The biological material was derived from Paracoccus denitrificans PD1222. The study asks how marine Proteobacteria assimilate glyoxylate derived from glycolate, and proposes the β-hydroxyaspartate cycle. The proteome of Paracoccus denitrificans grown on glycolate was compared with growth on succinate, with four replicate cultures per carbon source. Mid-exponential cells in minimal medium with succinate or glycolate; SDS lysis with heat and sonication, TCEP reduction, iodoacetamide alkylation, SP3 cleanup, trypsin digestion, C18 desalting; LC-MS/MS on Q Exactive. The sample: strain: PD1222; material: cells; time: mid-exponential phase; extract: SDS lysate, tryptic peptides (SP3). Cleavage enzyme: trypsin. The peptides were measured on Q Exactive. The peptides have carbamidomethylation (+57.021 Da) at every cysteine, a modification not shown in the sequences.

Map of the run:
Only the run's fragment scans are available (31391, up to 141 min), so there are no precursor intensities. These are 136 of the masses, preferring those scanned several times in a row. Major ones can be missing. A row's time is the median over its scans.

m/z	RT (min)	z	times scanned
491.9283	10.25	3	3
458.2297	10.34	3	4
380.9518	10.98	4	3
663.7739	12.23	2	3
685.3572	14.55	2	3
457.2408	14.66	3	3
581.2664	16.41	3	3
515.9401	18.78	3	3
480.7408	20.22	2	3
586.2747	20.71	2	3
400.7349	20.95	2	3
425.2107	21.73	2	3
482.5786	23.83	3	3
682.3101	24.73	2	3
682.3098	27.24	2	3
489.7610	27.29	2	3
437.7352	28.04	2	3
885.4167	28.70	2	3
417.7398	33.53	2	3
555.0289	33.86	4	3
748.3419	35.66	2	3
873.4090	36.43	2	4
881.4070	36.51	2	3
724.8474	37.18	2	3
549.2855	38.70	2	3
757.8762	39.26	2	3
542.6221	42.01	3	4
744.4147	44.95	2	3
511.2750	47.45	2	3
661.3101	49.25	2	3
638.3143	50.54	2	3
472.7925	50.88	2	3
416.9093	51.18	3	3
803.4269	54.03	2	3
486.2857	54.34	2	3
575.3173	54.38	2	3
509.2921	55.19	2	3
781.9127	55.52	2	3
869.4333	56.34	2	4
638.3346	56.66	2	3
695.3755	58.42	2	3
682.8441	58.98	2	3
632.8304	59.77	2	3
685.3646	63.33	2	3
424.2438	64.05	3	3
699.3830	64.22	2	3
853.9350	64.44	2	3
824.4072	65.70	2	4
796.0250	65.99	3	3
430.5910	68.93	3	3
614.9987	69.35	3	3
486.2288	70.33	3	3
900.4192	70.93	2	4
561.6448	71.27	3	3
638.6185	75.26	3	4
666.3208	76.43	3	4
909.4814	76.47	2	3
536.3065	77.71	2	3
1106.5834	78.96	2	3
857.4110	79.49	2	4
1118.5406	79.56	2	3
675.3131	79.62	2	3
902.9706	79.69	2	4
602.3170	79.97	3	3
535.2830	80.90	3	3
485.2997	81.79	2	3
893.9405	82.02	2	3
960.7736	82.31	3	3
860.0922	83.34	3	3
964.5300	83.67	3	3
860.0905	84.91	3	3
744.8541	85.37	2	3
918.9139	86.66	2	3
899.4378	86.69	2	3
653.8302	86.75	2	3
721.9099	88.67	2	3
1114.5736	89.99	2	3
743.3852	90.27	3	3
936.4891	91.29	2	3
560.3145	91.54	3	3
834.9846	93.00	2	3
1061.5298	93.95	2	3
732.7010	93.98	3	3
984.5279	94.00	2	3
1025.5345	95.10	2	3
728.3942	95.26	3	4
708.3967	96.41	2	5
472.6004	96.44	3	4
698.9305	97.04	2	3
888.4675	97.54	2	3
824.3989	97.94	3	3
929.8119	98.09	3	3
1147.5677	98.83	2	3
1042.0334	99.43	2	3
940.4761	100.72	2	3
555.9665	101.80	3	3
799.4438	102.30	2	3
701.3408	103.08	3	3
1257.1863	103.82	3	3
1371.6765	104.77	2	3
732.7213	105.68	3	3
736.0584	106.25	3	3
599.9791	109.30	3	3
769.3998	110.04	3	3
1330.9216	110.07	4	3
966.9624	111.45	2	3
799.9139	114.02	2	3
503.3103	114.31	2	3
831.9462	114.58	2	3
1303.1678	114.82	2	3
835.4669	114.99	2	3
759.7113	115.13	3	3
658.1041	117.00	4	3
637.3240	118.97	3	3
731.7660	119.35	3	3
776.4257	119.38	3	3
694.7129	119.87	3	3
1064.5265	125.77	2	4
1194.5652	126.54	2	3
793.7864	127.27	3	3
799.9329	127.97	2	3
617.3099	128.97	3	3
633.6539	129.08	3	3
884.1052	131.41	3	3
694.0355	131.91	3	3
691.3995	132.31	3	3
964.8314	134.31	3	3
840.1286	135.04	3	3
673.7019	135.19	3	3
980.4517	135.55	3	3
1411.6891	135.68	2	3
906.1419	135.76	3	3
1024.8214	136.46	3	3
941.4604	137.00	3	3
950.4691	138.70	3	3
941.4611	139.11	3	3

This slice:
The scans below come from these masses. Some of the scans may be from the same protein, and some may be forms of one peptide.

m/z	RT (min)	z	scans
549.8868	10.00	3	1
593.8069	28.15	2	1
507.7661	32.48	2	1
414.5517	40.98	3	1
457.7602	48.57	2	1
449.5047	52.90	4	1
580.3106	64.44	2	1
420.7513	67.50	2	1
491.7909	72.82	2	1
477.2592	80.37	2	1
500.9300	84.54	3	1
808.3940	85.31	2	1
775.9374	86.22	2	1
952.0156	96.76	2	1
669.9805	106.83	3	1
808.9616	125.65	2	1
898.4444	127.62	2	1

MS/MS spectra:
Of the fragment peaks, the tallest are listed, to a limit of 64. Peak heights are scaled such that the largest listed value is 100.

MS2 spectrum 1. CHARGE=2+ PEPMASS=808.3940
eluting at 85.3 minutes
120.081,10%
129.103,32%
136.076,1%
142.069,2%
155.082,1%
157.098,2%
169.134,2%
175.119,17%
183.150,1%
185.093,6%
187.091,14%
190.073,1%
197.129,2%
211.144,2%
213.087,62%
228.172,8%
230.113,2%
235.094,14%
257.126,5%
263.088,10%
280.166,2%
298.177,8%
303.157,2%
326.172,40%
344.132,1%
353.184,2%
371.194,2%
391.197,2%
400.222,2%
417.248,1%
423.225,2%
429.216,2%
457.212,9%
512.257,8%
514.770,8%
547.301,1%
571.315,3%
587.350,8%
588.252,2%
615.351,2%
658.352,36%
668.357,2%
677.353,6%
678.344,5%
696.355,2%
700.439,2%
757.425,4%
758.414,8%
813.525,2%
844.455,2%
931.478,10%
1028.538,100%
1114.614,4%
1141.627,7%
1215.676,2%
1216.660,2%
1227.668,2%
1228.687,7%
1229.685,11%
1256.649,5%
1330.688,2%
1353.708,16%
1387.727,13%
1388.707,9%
Leading candidate: MMPDLPSSVPGLTDR (0.99)
Marked peaks: y10 = 1028.538 | int PD = 213.087 | int PDL = 326.172 | y6 = 658.352 | y1 = 175.119 | y13 = 1353.708 | a2 = 235.094 | b2 = 263.088 | y9 = 931.478 | int MPDL = 457.212 | y10^2+ = 514.770 | int LPS = 298.177 | y11 = 1141.627 | int PS = 185.093 | y13^2+ = 677.353 | y12 = 1256.649 | y7 = 757.425 | y11^2+ = 571.315 | int PDLP = 423.225 | y8 = 844.455 | b5 = 588.252 | y3 = 391.197 | y13-18^2+ = 668.357 | int LPS-18 = 280.166 | int VP-28 = 169.134 | int LP = 211.144 | int VP = 197.129 | int PSSV = 371.194 | int PS-28 = 157.098 | int LP-28 = 183.150 | int PG = 155.082

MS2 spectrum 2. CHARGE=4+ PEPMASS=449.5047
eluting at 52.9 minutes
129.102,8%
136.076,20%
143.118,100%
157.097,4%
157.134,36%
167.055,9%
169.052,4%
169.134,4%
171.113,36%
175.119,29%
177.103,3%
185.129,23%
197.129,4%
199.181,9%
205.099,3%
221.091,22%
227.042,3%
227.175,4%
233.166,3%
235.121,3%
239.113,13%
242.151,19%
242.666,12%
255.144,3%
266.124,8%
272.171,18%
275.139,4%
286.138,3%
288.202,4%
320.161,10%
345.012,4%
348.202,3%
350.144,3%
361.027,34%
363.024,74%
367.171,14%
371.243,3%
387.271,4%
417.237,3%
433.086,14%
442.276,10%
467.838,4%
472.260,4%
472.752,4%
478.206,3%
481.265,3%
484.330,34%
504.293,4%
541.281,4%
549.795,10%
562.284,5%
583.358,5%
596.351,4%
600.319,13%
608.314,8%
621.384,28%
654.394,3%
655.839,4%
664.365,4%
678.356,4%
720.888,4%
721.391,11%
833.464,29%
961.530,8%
Leading candidate: GLALLQTHQPDHPVIR (0.99)
Marked peaks: a2 = 143.118 | b2 = 171.113 | int LA-28 = 157.134 | y4 = 484.330 | y7 = 833.464 | y1 = 175.119 | y5 = 621.384 | int LA = 185.129 | b3 = 242.151 | int QTH = 367.171 | y10^2+ = 600.319 | int TH = 239.113 | y4^2+ = 242.666 | y9^2+ = 549.795 | int LL-28 = 199.181 | int HQ = 266.124 | y8 = 961.530 | int LL = 227.175 | y12^2+ = 720.888 | y11-17^2+ = 655.839 | int PV = 197.129 | y8-18^2+ = 472.260 | y2 = 288.202 | y3 = 387.271 | int PV-28 = 169.134 | y8-17^2+ = 472.752 | y9-17^2+ = 541.281 | int HQPD = 478.206 | int HP = 235.121 | y8^2+ = 481.265 | int PDH = 350.144 | y7^2+ = 417.237

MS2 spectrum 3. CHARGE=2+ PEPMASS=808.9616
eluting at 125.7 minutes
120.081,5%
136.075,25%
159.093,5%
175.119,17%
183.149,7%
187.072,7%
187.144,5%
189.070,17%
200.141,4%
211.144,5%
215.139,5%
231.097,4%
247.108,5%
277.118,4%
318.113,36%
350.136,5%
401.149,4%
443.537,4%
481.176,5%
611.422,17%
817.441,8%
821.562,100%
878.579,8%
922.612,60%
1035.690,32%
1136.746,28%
Leading candidate: MGEYTLTPLPLLLR (0.99)
Marked peaks: y7 = 821.562 | y8 = 922.612 | b3 = 318.113 | y9 = 1035.690 | y10 = 1136.746 | immonium Y = 136.075 | y5 = 611.422 | y1 = 175.119 | b2 = 189.070 | int PL-28 = 183.149 | int GE = 187.072 | int GEY = 350.136 | int TL-28 = 187.144 | int TL = 215.139 | int PL = 211.144 | b4 = 481.176

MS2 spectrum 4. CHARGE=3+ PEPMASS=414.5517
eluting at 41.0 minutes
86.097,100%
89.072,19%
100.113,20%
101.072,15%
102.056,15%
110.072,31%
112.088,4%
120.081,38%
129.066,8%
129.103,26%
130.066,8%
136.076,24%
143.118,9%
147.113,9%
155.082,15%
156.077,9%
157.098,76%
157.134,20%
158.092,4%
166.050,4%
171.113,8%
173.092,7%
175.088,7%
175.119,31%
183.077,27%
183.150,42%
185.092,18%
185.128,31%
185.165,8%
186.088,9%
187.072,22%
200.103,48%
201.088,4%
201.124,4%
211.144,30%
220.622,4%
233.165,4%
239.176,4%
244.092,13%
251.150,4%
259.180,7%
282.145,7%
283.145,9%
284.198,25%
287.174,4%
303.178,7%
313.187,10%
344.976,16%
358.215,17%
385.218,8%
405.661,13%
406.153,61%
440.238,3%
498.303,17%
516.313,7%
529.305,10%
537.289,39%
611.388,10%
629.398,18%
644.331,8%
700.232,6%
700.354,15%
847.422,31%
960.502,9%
Leading candidate: SPPLFYPHGAR (0.99)
Marked peaks: immonium L/I = 86.097 | a2 = 157.098 | y5 = 537.289 | immonium F = 120.081 | immonium H = 110.072 | y7 = 847.422 | y1 = 175.119 | immonium Y = 136.076 | b2 = 185.092 | int PLF = 358.215 | y6 = 700.354 | y8 = 960.502 | y3 = 303.178 | b3 = 282.145 | immonium R-17 = 112.088 | y4^2+ = 220.622 | y1-17 = 158.092 | y4 = 440.238

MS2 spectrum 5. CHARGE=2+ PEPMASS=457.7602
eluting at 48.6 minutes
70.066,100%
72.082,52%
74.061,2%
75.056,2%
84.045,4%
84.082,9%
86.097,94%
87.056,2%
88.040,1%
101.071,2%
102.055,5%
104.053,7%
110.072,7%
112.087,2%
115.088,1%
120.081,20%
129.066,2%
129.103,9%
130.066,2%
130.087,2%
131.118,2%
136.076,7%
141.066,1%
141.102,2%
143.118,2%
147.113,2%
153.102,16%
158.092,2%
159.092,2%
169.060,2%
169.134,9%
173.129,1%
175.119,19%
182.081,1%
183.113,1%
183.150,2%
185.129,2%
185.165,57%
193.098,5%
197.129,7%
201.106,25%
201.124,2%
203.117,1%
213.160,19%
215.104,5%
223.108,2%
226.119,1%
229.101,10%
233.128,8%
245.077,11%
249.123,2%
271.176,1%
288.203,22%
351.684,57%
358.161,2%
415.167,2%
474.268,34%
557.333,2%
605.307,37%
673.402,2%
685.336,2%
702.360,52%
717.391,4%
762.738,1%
Leading candidate: VLPMGEIR (0.98)
Marked peaks: immonium P = 70.066 | immonium L/I = 86.097 | y6^2+ = 351.684 | a2 = 185.165 | y6 = 702.360 | immonium V = 72.082 | y5 = 605.307 | y4 = 474.268 | int PM-28 = 201.106 | y2 = 288.203 | y1 = 175.119 | b2 = 213.160 | int PM = 229.101 | immonium M = 104.053 | immonium E = 102.055 | immonium E-18 = 84.045 | immonium R-17 = 112.087 | int PMGE = 415.167 | y1-17 = 158.092 | y6-17 = 685.336 | y2-17 = 271.176

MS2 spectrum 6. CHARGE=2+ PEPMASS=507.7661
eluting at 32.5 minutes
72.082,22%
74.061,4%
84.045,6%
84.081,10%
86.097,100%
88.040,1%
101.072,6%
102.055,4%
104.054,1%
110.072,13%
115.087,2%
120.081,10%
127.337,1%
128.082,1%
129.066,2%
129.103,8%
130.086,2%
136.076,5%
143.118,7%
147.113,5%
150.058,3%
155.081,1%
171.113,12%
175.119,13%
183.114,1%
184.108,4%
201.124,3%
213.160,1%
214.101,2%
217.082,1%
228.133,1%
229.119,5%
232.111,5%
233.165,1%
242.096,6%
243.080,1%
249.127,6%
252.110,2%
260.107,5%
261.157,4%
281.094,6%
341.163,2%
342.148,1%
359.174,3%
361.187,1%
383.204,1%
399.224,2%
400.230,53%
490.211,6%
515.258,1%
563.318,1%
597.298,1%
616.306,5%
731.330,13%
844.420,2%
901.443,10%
Leading candidate: LGLDTDPGAR (0.99)
Marked peaks: immonium L/I = 86.097 | y4 = 400.230 | y7 = 731.330 | y1 = 175.119 | b2 = 171.113 | y9 = 901.443 | a2 = 143.118 | y5-18^2+ = 249.127 | int GA-28 = 101.072 | y6 = 616.306 | int LD = 229.119 | immonium T = 74.061 | int LD-28 = 201.124 | y8 = 844.420 | int GA = 129.066 | b4 = 399.224 | y5 = 515.258 | int PG = 155.081 | y4-17 = 383.204 | immonium D = 88.040 | int DT = 217.082

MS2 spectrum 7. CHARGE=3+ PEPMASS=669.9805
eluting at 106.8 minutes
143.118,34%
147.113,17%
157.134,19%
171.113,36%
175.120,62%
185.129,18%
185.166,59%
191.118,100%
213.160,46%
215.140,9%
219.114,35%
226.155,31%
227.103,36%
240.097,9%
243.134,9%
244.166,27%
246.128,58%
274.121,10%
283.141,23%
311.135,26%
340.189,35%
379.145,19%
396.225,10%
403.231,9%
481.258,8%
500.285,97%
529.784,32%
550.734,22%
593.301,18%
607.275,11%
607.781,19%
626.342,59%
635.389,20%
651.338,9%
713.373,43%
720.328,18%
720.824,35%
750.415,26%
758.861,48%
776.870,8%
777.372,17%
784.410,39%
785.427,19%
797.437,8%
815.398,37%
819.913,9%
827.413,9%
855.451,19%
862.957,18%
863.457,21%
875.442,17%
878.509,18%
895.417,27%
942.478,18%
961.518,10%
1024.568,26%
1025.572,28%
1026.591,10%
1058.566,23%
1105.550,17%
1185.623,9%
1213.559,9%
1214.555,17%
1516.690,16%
Leading candidate: AFCLTDDCFKDFLLSR (0.99)
Marked peaks: a2 = 191.118 | y1 = 175.120 | y12^2+ = 758.861 | y13^2+ = 815.398 | b2 = 219.114 | y8 = 1025.572 | y14^2+ = 895.417 | y6 = 750.415 | y5 = 635.389 | b3 = 379.145 | y9^2+ = 593.301 | y7 = 878.509 | y12 = 1516.690 | y9 = 1185.623

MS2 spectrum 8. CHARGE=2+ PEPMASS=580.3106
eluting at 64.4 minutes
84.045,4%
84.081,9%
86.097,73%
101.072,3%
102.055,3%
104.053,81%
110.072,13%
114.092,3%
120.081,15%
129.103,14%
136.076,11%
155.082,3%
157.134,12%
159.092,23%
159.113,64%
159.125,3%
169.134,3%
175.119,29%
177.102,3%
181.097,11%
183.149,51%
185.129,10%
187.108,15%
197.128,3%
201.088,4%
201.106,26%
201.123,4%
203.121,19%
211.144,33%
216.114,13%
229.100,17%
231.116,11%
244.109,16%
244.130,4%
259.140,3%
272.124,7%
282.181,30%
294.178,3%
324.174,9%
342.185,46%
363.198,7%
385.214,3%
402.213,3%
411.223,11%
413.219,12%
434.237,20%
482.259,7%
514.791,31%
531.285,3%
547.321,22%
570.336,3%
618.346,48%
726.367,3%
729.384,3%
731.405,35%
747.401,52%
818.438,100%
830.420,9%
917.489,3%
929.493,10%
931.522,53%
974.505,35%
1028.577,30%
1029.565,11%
Leading candidate: MPLAEALASTR (0.99)
Marked peaks: y8 = 818.438 | immonium M = 104.053 | immonium L/I = 86.097 | y9 = 931.522 | y7 = 747.401 | int PL-28 = 183.149 | b3 = 342.185 | int PL = 211.144 | y10^2+ = 514.791 | y10 = 1028.577 | int PLA = 282.181 | y1 = 175.119 | a2 = 201.106 | y5 = 547.321 | y4 = 434.237 | b2 = 229.100 | int LA-28 = 157.134 | b4 = 413.219 | int PLAE = 411.223 | int LA = 185.129 | b3-18 = 324.174 | int PLAEA = 482.259 | y3 = 363.198 | int AEA = 272.124 | immonium E-18 = 84.045 | int AE = 201.088 | y7-18 = 729.384 | immonium E = 102.055 | y2-17 = 259.140

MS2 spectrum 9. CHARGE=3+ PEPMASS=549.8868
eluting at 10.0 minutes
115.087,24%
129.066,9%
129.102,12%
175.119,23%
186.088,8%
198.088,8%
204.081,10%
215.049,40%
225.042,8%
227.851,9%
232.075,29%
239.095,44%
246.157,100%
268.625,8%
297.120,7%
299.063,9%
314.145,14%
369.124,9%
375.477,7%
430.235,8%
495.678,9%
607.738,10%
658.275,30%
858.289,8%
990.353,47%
Leading candidate: ACGQQIGCDHCDAR (0.90)
Marked peaks: y2 = 246.157 | y8 = 990.353 | y5 = 658.275 | b2 = 232.075 | y1 = 175.119 | int GQQ = 314.145 | a2 = 204.081 | y10-17^2+ = 607.738 | y8^2+ = 495.678 | int GQ = 186.088

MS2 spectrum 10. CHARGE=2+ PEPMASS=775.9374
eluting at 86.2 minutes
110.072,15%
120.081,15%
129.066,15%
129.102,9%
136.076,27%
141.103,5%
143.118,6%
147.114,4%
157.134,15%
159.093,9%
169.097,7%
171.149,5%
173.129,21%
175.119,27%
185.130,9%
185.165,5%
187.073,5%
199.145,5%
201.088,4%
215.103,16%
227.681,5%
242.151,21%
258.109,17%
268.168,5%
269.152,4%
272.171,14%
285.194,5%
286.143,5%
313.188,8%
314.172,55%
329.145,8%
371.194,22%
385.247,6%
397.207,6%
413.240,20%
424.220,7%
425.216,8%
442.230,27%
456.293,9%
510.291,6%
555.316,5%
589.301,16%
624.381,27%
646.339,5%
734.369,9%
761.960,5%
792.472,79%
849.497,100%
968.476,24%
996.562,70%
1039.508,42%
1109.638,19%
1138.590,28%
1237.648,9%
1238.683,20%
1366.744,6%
Leading candidate: AIGAELFGPAPAPIAR (0.99)
Marked peaks: y9 = 849.497 | y8 = 792.472 | y10 = 996.562 | int AEL = 314.172 | y6 = 624.381 | y1 = 175.119 | b5 = 442.230 | int IGAE = 371.194 | b3 = 242.151 | y12 = 1238.683 | y11 = 1109.638 | int GAE = 258.109 | immonium F = 120.081 | int GA = 129.066 | a2 = 157.134 | y4 = 456.293 | b2 = 185.130 | b4 = 313.188 | int PA = 169.097 | b5-18 = 424.220 | y14 = 1366.744 | int PA-28 = 141.103 | b6 = 555.316 | a4 = 285.194 | int AE = 201.088

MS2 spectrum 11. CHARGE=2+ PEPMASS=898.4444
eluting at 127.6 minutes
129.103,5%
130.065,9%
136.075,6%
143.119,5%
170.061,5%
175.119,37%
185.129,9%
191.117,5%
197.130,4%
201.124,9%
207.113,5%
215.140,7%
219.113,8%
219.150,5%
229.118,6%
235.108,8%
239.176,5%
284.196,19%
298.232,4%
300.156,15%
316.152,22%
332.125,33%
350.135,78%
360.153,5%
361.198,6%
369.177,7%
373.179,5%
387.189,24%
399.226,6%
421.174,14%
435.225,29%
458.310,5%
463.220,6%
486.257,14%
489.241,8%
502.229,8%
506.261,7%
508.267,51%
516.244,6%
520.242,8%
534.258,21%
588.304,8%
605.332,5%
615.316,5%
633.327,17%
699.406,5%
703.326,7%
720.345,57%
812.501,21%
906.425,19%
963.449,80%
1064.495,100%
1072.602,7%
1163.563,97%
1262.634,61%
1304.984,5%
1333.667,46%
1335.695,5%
Leading candidate: FSDIAVVTGWPDFWR (0.99)
Marked peaks: y8 = 1064.495 | y9 = 1163.563 | y7 = 963.449 | b3 = 350.135 | y10 = 1262.634 | y5 = 720.345 | y3 = 508.267 | y11 = 1333.667 | y1 = 175.119 | b3-18 = 332.125 | a4 = 435.225 | int SDIA = 387.189 | int SDI = 316.152 | b5 = 534.258 | y6 = 906.425 | int IAV = 284.196 | b6 = 633.327 | int DIA = 300.156 | int VT = 201.124 | int IA = 185.129 | b2 = 235.108 | a5 = 506.261 | y5-17 = 703.326 | y2 = 361.198 | int DI = 229.118 | int DIAV = 399.226 | b4 = 463.220 | b5-18 = 516.244 | b6-18 = 615.316 | a6 = 605.332 | a2 = 207.113

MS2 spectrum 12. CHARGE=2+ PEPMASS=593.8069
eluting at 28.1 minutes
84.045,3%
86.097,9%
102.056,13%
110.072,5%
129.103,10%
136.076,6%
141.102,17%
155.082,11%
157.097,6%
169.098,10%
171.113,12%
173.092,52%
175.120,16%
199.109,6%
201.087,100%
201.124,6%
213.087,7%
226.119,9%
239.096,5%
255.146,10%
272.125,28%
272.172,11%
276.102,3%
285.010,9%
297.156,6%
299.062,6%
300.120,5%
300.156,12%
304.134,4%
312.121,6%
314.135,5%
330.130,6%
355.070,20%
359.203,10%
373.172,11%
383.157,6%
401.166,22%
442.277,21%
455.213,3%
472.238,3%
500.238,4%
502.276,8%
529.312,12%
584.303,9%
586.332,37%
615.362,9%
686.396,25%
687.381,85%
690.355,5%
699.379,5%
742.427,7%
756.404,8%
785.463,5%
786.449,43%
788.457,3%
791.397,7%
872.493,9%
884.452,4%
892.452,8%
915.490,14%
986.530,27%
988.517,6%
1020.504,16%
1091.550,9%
Leading candidate: AEAEVTGGLSPR (0.99)
Marked peaks: b2 = 201.087 | y7 = 687.381 | a2 = 173.092 | y8 = 786.449 | y6 = 586.332 | b3 = 272.125 | y10 = 986.530 | b4 = 401.166 | y1 = 175.120 | y9 = 915.490 | immonium E = 102.056 | y5 = 529.312 | int AEV = 300.156 | int GL = 171.113 | y2 = 272.172 | a4 = 373.172 | y2-17 = 255.146 | y3 = 359.203 | immonium L/I = 86.097 | int EAE = 330.130 | b4-18 = 383.157 | int VT = 201.124 | int EAE-18 = 312.121 | b5 = 500.238 | immonium E-18 = 84.045 | a5 = 472.238

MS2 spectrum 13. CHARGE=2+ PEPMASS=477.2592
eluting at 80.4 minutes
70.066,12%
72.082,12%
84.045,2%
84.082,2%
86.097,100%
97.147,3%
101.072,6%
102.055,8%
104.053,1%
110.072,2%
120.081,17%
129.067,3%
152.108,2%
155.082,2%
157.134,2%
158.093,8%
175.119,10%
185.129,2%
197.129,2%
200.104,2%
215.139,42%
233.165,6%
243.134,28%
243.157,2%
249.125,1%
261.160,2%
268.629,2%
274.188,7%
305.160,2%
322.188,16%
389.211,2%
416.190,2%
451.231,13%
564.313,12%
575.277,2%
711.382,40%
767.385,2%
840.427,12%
Leading candidate: LEFIEFR (0.99)
Marked peaks: immonium L/I = 86.097 | a2 = 215.139 | y5 = 711.382 | b2 = 243.134 | immonium F = 120.081 | y2 = 322.188 | y3 = 451.231 | y6 = 840.427 | y4 = 564.313 | y1 = 175.119 | immonium E = 102.055 | y1-17 = 158.093 | int FI-28 = 233.165 | int FI = 261.160 | immonium E-18 = 84.045 | y2-17 = 305.160

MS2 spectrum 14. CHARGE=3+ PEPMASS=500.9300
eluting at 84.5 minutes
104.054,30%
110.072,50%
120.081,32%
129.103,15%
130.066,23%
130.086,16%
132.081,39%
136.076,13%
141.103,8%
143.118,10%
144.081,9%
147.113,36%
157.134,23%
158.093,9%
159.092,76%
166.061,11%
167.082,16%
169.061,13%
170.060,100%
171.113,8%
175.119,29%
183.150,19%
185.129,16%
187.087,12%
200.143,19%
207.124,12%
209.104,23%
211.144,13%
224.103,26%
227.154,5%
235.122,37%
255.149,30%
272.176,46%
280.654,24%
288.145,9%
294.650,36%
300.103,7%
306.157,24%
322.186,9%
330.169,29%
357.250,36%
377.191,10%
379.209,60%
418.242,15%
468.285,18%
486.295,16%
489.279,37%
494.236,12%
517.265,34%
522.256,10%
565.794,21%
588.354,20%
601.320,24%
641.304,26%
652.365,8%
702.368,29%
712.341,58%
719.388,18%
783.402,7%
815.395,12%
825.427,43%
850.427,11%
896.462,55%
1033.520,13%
Leading candidate: WIAPHAIAFDGFR (0.99)
Marked peaks: immonium W = 159.092 | y3 = 379.209 | y6 = 712.341 | y8 = 896.462 | immonium H = 110.072 | a2 = 272.176 | y7 = 825.427 | y9^2+ = 517.265 | immonium F = 120.081 | y1 = 175.119 | y5 = 641.304 | int APH = 306.157 | y10^2+ = 565.794 | y9 = 1033.520 | y4 = 494.236 | int APHA = 377.191 | y1-17 = 158.093 | y2 = 322.186

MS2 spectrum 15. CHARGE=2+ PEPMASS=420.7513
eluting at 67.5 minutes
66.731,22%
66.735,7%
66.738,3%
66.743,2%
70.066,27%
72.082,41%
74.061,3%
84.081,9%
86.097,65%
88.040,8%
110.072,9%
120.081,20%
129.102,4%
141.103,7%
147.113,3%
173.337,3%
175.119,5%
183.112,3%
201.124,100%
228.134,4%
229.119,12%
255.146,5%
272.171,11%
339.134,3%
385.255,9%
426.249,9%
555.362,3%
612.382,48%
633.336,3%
Leading candidate: DLGGLLPR (0.99)
Marked peaks: a2 = 201.124 | immonium L/I = 86.097 | y6 = 612.382 | immonium P = 70.066 | b2 = 229.119 | y2 = 272.171 | y3 = 385.255 | a1 = 88.040 | y2-17 = 255.146 | y1 = 175.119 | int LGG = 228.134 | y5 = 555.362

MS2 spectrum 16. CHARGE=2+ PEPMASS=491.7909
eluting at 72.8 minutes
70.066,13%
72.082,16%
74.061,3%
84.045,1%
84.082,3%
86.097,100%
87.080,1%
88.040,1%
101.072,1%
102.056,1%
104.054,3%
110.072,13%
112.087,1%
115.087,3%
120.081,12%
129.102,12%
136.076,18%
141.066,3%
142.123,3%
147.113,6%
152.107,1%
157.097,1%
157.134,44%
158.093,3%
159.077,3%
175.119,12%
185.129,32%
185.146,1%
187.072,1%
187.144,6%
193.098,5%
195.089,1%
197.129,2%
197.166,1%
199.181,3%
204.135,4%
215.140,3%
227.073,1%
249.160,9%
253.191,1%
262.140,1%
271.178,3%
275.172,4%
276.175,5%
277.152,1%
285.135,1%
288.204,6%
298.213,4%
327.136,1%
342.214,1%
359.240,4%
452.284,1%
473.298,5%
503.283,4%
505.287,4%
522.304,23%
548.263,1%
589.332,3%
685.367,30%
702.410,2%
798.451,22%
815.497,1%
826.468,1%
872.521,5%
Leading candidate: ALLYYALR (0.99)
Marked peaks: immonium L/I = 86.097 | a2 = 157.134 | b2 = 185.129 | y5 = 685.367 | y4 = 522.304 | y6 = 798.451 | immonium Y = 136.076 | y1 = 175.119 | y2 = 288.204 | y3 = 359.240 | b3 = 298.213 | y1-17 = 158.093 | y2-17 = 271.178 | y3-17 = 342.214 | immonium R-17 = 112.087 | int YY = 327.136

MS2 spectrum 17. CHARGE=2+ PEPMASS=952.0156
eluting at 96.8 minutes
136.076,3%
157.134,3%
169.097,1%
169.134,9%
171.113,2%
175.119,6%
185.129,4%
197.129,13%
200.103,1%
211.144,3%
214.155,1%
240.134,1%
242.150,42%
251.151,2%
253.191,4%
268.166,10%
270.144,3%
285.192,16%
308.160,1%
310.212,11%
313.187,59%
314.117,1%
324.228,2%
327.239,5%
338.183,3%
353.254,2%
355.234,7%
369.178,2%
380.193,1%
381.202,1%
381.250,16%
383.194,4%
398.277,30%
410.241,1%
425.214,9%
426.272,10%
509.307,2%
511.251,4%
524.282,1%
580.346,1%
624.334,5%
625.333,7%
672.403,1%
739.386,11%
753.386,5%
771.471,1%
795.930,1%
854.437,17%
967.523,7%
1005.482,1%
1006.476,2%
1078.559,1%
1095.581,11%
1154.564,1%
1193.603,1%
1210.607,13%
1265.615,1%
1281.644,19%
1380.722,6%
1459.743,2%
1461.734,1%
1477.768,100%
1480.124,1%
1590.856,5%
Leading candidate: AGLALPVADQITQTVSYR (0.99)
Marked peaks: y13 = 1477.768 | b4 = 313.187 | b3 = 242.150 | a5 = 398.277 | y11 = 1281.644 | y7 = 854.437 | a4 = 285.192 | int ALPV = 381.250 | int PV = 197.129 | y10 = 1210.607 | y13^2+ = 739.386 | int LPV = 310.212 | y9 = 1095.581 | b5 = 426.272 | int PVA = 268.166 | y3 = 425.214 | int PV-28 = 169.134 | int GLAL = 355.234 | y8 = 967.523 | y5 = 625.333 | y12 = 1380.722 | y1 = 175.119 | y6 = 753.386 | y14 = 1590.856 | int PVADQI = 624.334 | int LA = 185.129 | int PVADQ = 511.251 | int PVAD = 383.194 | int LP = 211.144 | y2 = 338.183 | int LA-28 = 157.134 | immonium Y = 136.076 | int GL = 171.113 | y13-18 = 1459.743 | a3 = 214.155 | y14^2+ = 795.930 | y9-17 = 1078.559 | y4 = 524.282

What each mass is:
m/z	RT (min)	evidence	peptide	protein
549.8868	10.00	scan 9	ACGQQIGCDHCDAR	priA
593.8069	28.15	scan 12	AEAEVTGGLSPR	SAM-dependent methyltransferase (A1B577)
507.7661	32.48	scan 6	LGLDTDPGAR	WYL domain-containing protein (A1B3T3)
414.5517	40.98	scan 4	SPPLFYPHGAR	priA
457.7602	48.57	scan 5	VLPMGEIR	SAM-dependent methyltransferase (A1B577)
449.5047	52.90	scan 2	GLALLQTHQPDHPVIR	priA
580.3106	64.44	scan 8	MPLAEALASTR	SAM-dependent methyltransferase (A1B577)
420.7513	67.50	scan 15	DLGGLLPR	SAM-dependent methyltransferase (A1B577)
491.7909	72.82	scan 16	ALLYYALR	WYL domain-containing protein (A1B3T3)
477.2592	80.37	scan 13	LEFIEFR	WYL domain-containing protein (A1B3T3)
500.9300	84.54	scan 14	WIAPHAIAFDGFR	WYL domain-containing protein (A1B3T3)
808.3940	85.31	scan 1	MMPDLPSSVPGLTDR	SAM-dependent methyltransferase (A1B577)
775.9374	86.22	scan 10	AIGAELFGPAPAPIAR	priA
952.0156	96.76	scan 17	AGLALPVADQITQTVSYR	SAM-dependent methyltransferase (A1B577)
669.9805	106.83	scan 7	AFCLTDDCFKDFLLSR	WYL domain-containing protein (A1B3T3)
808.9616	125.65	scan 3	MGEYTLTPLPLLLR	priA
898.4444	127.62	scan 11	FSDIAVVTGWPDFWR	SAM-dependent methyltransferase (A1B577)

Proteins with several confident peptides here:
- Scans 1, 5, 8, 11, 12, 15 and 17: 7 peptides of SAM-dependent methyltransferase (Pden_2584, A1B577). These scans cover residues 1-15, 53-67, 141-186 and 266-276 of its 279 residues.
- Scans 2, 3, 4, 9 and 10: 5 peptides of Replication restart protein PriA (priA, A1B4Z1). These scans cover residues 2-12, 88-101, 439-452, 596-611 and 669-684 of its 733 residues.
- Scans 6, 7, 13, 14 and 16: 5 peptides of WYL domain-containing protein (Pden_2085, A1B3T3). These scans cover residues 32-38, 172-184, 189-204, 264-271 and 273-282 of its 302 residues.